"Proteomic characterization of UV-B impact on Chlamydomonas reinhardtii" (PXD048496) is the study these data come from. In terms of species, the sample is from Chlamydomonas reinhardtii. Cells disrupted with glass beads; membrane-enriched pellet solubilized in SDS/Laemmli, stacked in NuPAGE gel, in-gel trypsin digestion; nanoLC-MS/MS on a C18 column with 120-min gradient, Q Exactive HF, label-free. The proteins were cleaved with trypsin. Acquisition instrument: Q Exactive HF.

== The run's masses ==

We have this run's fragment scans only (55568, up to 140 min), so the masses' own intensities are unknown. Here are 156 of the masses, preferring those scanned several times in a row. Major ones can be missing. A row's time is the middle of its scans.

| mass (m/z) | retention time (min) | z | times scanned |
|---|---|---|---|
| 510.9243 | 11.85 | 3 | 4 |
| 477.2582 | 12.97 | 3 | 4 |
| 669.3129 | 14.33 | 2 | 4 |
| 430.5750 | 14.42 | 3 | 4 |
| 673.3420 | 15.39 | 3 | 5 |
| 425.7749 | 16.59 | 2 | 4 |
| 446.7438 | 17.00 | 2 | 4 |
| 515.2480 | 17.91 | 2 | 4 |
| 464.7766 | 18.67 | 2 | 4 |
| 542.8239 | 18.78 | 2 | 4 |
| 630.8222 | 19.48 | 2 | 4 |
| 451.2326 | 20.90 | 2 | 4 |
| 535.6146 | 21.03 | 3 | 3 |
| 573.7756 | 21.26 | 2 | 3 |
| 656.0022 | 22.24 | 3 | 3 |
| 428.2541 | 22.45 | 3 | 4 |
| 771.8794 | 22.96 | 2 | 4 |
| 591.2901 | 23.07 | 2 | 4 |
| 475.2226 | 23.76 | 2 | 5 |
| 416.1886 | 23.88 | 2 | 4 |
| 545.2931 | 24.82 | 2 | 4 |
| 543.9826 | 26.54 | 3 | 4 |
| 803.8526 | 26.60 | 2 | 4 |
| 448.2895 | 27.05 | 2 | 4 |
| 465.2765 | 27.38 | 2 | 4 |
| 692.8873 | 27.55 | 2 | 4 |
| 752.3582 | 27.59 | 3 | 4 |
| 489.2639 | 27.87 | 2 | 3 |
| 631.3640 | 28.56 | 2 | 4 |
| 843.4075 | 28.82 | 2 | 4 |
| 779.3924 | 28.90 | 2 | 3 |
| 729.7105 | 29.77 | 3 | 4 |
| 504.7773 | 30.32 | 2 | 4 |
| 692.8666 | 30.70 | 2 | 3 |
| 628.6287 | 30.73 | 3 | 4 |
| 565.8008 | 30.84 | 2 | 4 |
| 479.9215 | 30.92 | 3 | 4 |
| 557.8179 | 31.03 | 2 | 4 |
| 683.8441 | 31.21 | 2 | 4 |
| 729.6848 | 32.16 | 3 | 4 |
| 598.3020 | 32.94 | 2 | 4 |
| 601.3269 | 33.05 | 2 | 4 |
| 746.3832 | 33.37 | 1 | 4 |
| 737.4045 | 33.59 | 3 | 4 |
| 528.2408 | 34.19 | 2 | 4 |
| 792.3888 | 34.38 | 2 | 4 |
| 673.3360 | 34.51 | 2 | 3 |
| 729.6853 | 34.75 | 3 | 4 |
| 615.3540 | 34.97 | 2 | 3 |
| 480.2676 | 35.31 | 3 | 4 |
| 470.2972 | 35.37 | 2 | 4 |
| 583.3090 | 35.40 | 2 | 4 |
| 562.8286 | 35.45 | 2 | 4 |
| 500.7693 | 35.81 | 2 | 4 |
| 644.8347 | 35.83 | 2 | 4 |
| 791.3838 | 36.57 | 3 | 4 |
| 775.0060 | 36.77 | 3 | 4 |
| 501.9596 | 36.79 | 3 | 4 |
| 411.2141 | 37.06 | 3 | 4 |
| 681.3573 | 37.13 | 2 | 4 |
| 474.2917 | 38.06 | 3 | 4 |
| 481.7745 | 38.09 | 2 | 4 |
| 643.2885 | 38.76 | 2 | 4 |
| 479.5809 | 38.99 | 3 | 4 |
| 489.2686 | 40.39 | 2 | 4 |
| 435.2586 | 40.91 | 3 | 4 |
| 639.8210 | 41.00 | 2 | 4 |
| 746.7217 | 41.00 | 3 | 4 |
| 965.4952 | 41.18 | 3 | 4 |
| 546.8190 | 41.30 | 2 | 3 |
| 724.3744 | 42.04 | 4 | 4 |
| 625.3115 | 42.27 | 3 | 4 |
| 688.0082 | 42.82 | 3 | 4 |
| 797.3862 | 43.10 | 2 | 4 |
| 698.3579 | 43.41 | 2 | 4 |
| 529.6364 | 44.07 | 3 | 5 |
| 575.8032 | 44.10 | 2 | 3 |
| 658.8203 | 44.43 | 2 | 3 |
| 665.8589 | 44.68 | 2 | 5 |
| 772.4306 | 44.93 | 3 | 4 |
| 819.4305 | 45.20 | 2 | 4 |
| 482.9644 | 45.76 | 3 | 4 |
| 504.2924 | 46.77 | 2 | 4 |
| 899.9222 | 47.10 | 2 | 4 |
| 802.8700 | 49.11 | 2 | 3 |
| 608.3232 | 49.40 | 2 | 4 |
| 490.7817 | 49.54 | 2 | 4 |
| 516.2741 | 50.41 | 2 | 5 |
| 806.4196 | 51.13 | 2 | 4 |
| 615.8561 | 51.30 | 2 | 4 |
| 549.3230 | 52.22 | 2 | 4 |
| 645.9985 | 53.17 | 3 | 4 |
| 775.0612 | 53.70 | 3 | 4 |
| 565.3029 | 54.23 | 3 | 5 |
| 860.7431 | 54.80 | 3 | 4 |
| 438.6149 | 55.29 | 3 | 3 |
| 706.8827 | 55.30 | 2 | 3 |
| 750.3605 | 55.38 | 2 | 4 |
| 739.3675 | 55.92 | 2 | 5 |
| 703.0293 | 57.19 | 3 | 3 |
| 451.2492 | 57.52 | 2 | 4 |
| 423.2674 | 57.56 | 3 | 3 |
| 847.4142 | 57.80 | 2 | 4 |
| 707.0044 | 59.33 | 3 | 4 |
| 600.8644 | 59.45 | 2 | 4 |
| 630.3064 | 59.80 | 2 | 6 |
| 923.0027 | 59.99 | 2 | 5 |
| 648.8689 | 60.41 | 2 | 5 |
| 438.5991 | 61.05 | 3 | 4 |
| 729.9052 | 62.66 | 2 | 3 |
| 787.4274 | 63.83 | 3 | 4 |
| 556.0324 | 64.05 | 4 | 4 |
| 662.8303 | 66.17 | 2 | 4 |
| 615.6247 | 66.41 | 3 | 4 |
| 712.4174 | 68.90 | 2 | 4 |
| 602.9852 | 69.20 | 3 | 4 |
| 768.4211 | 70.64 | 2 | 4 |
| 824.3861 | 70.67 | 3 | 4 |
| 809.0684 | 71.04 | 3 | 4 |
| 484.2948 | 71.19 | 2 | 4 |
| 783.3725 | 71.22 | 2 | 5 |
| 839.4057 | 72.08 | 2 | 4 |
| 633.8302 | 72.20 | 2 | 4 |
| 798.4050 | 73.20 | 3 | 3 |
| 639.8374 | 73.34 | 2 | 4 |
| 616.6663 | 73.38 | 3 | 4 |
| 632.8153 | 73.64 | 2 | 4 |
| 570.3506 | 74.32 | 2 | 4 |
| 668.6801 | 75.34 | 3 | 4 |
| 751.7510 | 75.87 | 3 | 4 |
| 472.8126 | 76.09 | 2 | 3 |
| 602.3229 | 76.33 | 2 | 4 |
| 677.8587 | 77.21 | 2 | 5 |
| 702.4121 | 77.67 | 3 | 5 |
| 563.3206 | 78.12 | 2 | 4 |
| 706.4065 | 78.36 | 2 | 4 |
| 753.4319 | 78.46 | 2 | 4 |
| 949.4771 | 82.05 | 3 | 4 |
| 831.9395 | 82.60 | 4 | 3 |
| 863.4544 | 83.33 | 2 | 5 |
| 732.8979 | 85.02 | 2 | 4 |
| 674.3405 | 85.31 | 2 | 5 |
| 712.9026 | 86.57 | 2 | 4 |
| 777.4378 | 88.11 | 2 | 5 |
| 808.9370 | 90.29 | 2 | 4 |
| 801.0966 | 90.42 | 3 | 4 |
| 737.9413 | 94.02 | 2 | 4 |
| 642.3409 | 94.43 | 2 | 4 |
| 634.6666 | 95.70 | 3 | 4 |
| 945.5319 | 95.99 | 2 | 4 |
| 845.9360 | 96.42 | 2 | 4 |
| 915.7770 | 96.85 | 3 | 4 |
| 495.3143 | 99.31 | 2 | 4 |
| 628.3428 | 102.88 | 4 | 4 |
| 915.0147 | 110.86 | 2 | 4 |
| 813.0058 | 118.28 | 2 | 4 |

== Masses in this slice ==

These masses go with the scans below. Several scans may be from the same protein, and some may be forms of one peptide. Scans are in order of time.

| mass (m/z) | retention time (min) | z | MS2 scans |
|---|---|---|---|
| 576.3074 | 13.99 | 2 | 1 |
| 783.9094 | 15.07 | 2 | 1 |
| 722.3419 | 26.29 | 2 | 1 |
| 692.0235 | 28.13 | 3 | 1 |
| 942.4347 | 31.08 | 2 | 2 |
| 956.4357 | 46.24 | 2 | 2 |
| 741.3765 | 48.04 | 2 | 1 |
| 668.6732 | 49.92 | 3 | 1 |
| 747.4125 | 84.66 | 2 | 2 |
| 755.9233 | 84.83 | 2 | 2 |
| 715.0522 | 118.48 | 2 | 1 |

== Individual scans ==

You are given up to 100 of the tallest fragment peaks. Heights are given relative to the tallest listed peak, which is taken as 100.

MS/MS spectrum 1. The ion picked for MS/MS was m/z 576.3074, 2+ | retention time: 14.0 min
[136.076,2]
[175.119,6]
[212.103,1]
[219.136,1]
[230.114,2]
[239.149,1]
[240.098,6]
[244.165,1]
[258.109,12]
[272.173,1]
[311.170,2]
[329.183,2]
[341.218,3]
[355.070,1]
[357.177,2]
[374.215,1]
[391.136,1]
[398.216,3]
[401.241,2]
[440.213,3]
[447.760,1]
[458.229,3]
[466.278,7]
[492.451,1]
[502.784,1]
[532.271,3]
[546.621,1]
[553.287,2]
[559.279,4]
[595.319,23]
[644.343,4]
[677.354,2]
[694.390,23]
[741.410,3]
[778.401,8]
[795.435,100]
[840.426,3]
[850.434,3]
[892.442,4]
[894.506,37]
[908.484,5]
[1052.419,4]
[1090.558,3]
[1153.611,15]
Peak annotations: 136.076: imm. Y | 175.119: y1 | 230.114: a2 | 240.098: b2-18 | 258.109: b2 | 329.183: a3 | 357.177: b3 | 398.216: y6^2 | 440.213: b4-18 | 447.760: y7^2 | 458.229: b4 | 466.278: y3 | 502.784: y8-18^2 | 595.319: y4 | 677.354: y5-17 | 694.390: y5 | 778.401: y6-17 | 795.435: y6 | 894.506: y7
Match: (+27.99)-TQVTVEYKR (90%)
Source protein: S-adenosylmethionine synthase (METM, A8HYU5)

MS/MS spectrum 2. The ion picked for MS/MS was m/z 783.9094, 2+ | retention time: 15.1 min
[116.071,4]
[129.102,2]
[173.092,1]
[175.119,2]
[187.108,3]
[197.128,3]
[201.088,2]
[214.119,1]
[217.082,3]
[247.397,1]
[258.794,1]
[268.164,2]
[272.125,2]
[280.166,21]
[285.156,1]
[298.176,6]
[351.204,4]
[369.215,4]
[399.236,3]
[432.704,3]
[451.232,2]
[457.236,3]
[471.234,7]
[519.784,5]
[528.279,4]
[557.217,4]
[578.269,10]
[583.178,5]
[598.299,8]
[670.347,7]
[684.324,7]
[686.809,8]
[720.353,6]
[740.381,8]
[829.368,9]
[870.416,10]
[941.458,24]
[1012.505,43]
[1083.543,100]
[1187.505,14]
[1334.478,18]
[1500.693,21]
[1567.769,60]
Peak annotations: 116.071: y1 | 173.092: int. TA | 187.108: y2 | 197.128: int. PV | 201.088: int. AE | 214.119: int. AAA | 268.164: int. APV | 272.125: int. AAE | 280.166: int. PVT-18 | 285.156: int. AAAA | 298.176: int. PVT | 369.215: y4-18 | 399.236: b4 | 471.234: b10^2 | 670.347: b7 | 870.416: b9 | 941.458: b10 | 1012.505: b11 | 1083.543: b12
Match: AKQAAEAEAAAAPVTAP (99%)
Source protein: methionine--tRNA ligase (CHLRE_12g487100v5, A0A2K3D2C1)

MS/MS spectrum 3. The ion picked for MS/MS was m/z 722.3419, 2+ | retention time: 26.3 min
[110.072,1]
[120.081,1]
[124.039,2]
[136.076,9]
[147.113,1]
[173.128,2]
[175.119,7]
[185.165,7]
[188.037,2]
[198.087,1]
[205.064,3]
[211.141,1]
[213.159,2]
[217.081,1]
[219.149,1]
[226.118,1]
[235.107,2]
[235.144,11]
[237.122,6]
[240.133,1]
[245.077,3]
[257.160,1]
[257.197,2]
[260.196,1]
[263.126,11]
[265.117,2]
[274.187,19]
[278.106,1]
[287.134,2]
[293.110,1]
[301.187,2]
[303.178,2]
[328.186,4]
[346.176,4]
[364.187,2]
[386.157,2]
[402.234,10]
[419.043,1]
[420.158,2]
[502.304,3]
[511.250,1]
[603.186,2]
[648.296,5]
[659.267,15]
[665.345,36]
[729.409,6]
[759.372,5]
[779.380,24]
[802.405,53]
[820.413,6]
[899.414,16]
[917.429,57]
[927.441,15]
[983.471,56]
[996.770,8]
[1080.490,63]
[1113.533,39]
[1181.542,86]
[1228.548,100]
Peak annotations: 136.076: imm. Y | 175.119: y1 | 235.144: a2 | 237.122: int. YT-28 | 257.160: y2-17 | 265.117: int. YT | 274.187: y2 | 328.186: int. LDV | 346.176: b3-18 | 364.187: b3 | 802.405: y7 | 899.414: y8-18 | 917.429: y8 | 1080.490: y9 | 1181.542: y10
Match: VYTYDGNELDVR (99%)
Source protein: Pherophorin domain-containing protein (CHLRE_11g468359v5, A0A2K3D849)

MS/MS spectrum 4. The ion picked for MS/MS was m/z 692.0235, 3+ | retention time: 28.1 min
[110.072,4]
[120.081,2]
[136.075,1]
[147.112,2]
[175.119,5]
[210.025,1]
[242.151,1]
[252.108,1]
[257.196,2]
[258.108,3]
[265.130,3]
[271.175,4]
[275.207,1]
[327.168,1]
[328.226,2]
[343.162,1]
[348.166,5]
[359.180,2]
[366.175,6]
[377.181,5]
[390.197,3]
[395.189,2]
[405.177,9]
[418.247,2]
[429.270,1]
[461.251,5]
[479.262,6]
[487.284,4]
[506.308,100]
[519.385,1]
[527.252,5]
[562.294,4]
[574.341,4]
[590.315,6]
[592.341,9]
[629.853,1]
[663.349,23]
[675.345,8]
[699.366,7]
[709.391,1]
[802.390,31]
Peak annotations: 110.072: imm. H | 147.112: y1 | 265.130: b2 | 348.166: b3-18 | 366.175: b3 | 390.197: y3 | 461.251: b4-18 | 479.262: b4 | 527.252: y9^2 | 574.341: b5-18 | 590.315: y5 | 592.341: b5 | 802.390: y7
Match: (+27.99)-VHTILISTQHNPDVTNEK (90%)
Source protein: S-adenosylmethionine synthase (METM, A8HYU5)

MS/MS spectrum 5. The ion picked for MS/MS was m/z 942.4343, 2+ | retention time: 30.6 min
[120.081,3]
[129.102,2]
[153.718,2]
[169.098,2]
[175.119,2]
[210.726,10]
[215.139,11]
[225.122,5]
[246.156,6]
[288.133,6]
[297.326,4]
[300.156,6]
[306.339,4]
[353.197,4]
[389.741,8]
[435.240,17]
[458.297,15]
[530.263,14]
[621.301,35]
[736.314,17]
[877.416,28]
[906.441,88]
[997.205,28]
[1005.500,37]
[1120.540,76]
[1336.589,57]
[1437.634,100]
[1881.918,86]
Peak annotations: 120.081: imm. F | 129.102: y1-18 | 215.139: a2 | 225.122: b2-18 | 300.156: b3 | 435.240: y3 | 530.263: b5-18 | 621.301: y5 | 906.441: y8 | 1005.500: y9 | 1120.540: y10 | 1336.589: y12 | 1437.634: y13
Match: EIGFTSEDVGLDADKC(+57.02)K (99%)
Source protein: S-adenosylmethionine synthase (METM, A8HYU5)

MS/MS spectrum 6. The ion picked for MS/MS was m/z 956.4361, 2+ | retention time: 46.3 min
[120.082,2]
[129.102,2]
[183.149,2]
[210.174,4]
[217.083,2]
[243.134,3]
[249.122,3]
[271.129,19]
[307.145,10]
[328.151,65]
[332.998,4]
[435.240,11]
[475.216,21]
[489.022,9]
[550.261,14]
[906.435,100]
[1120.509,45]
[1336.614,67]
Relative to scan 5, the neutral mass is about 28.00 Da heavier. Shared peaks include that scan's y3, y8 and y12. Shifted by that mass: scan 5's b3 to 328.151.
Peak annotations: 120.082: imm. F | 129.102: y1-18 | 217.083: int. SE | 243.134: a2 | 249.122: int. FT | 271.129: b2 | 307.145: y2 | 328.151: b3 | 435.240: y3 | 475.216: b4 | 550.261: y4 | 906.435: y8 | 1120.509: y10 | 1336.614: y12
Match: (+27.99)-EIGFTSEDVGLDADKC(+57.02)K (90%)
Source protein: S-adenosylmethionine synthase (METM, A8HYU5)

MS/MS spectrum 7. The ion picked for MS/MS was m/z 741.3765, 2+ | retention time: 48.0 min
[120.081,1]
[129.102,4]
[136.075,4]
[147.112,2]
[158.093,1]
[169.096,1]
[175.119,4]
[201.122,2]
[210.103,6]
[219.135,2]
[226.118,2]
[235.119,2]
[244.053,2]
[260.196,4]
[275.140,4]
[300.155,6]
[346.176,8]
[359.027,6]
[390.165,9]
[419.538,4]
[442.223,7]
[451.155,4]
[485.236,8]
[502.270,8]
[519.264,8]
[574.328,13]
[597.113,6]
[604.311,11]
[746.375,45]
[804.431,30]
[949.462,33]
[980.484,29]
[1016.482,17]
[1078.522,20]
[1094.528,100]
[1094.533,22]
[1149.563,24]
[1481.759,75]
Peak annotations: 120.081: imm. F | 158.093: y1-17 | 175.119: y1 | 275.140: b2 | 442.223: y9^2 | 502.270: b5 | 519.264: y11^2 | 574.328: y6 | 604.311: y13^2 | 746.375: y8 | 980.484: y10 | 1094.533: y12 | 1149.563: b12
Match: (+27.99)-FVIGGPHGDAGLTGR (80%)
Source protein: S-adenosylmethionine synthase (METM, A8HYU5), if the peptide is right

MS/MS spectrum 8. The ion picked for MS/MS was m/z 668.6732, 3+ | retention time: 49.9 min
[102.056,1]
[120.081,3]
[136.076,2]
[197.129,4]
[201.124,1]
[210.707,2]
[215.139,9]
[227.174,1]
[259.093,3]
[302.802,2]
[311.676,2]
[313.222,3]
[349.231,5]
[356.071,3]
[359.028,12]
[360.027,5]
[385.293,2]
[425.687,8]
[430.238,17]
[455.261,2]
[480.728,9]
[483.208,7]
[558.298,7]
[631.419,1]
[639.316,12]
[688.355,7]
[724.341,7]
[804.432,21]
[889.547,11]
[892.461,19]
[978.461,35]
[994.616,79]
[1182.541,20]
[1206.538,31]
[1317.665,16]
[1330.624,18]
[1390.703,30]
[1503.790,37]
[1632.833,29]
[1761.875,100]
Peak annotations: 102.056: a1 | 120.081: imm. F | 201.124: int. LS | 215.139: a2 | 227.174: int. LL | 259.093: int. EE | 430.238: y4 | 483.208: b4-18 | 558.298: y5 | 639.316: y11^2 | 804.432: y7 | 1330.624: b11-17 | 1390.703: y12 | 1503.790: y13 | 1632.833: y14 | 1761.875: y15
Match: EIEELLSRDDFVQPASR (99%)
Source protein: methionine--tRNA ligase (CHLRE_12g487100v5, A0A2K3D2C1)

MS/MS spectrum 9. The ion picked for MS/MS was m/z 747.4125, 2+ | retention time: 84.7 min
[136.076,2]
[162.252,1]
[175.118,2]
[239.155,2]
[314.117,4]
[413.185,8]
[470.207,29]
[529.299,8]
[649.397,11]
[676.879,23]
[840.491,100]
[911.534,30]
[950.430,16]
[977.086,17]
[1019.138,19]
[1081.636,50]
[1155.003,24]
Peak annotations: 175.118: y1 | 314.117: b3 | 413.185: b4 | 470.207: b5 | 840.491: y8 | 911.534: y9 | 1081.636: y11
Match: C(+39.99)VAVGLAPLTPGLSR (70%)
Source protein: methionine--tRNA ligase (CHLRE_12g487100v5, A0A2K3D2C1), if the peptide is right

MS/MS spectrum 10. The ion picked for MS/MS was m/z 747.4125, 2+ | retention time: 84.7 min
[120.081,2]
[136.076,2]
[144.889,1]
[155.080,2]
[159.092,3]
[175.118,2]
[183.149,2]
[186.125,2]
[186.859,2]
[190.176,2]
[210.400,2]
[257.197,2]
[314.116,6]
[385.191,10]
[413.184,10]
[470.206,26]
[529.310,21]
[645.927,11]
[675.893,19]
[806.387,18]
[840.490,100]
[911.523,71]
Peak annotations: 155.080: int. PG | 175.118: y1 | 314.116: b3 | 385.191: a4 | 413.184: b4 | 470.206: b5 | 529.310: y5 | 840.490: y8 | 911.523: y9
Match: C(+39.99)VAVGLAPLTPGLSR (70%)
Source protein: methionine--tRNA ligase (CHLRE_12g487100v5, A0A2K3D2C1), if the peptide is right

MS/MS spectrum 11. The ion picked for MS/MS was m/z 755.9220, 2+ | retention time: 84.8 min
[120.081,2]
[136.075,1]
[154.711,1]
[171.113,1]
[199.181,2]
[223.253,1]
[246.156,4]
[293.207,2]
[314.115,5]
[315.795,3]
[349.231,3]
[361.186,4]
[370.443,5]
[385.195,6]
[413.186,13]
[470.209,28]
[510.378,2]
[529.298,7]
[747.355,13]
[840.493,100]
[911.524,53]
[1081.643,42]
Peak annotations: 171.113: int. VA | 840.493: y8 | 911.524: y9 | 1081.643: y11
Match: C(+57.02)VAVGLAPLTPGLSR (60%)
Source protein: methionine--tRNA ligase (CHLRE_12g487100v5, A0A2K3D2C1), if the peptide is right

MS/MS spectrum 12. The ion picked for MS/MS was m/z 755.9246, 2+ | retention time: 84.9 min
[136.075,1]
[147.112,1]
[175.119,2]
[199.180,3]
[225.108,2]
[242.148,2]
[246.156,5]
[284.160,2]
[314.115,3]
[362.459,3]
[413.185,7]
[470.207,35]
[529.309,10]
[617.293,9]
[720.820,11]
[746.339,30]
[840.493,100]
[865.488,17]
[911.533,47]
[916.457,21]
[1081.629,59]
Peak annotations: 175.119: y1 | 242.148: int. GLA | 529.309: y5 | 840.493: y8 | 911.533: y9 | 1081.629: y11
Match: C(+57.02)VAVGLAPLTPGLSR (90%)
Source protein: methionine--tRNA ligase (CHLRE_12g487100v5, A0A2K3D2C1)

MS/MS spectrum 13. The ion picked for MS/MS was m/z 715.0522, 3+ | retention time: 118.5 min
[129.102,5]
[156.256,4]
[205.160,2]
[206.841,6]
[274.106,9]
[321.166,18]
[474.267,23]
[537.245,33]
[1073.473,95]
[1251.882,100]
Peak annotations: 274.106: b3 | 474.267: y4 | 537.245: b11^2 | 1073.473: b11
Match: GTDEEKAEAAAVLVAVLEAVR at M+2 (60%)
Source protein: methionine--tRNA ligase (CHLRE_12g487100v5, A0A2K3D2C1), if the peptide is right

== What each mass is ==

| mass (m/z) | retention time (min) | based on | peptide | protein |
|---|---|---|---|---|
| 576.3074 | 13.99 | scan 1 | (+27.99)-TQVTVEYKR | METM |
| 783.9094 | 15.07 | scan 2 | AKQAAEAEAAAAPVTAP | methionine--tRNA ligase (A0A2K3D2C1) |
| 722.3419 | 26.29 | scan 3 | VYTYDGNELDVR | Pherophorin domain-containing protein (A0A2K3D849) |
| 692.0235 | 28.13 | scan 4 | (+27.99)-VHTILISTQHNPDVTNEK | METM |
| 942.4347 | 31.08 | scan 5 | EIGFTSEDVGLDADKC(+57.02)K | METM |
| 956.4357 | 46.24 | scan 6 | (+27.99)-EIGFTSEDVGLDADKC(+57.02)K | METM |
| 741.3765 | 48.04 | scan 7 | (+27.99)-FVIGGPHGDAGLTGR (uncertain) | METM, if the peptide is right |
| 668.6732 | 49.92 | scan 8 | EIEELLSRDDFVQPASR | methionine--tRNA ligase (A0A2K3D2C1) |
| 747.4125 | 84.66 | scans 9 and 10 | C(+39.99)VAVGLAPLTPGLSR (uncertain) | methionine--tRNA ligase (A0A2K3D2C1), if the peptide is right |
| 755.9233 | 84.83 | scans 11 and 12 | C(+57.02)VAVGLAPLTPGLSR | methionine--tRNA ligase (A0A2K3D2C1) |
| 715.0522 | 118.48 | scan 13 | GTDEEKAEAAAVLVAVLEAVR at M+2 (uncertain) | methionine--tRNA ligase (A0A2K3D2C1), if the peptide is right |

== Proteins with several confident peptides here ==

- Scans 1, 4, 5 and 6: 3 peptides of S-adenosylmethionine synthase (METM, A8HYU5). These scans cover residues 78-94, 173-181 and 191-208 of its 390 residues. Scan 7 may belong here too.
- Scans 2, 8 and 12: 3 peptides of methionine--tRNA ligase (CHLRE_12g487100v5, A0A2K3D2C1). These scans cover residues 257-273, 545-559 and 638-654 of its 654 residues. Scans 9, 10, 11 and 13 may belong here too.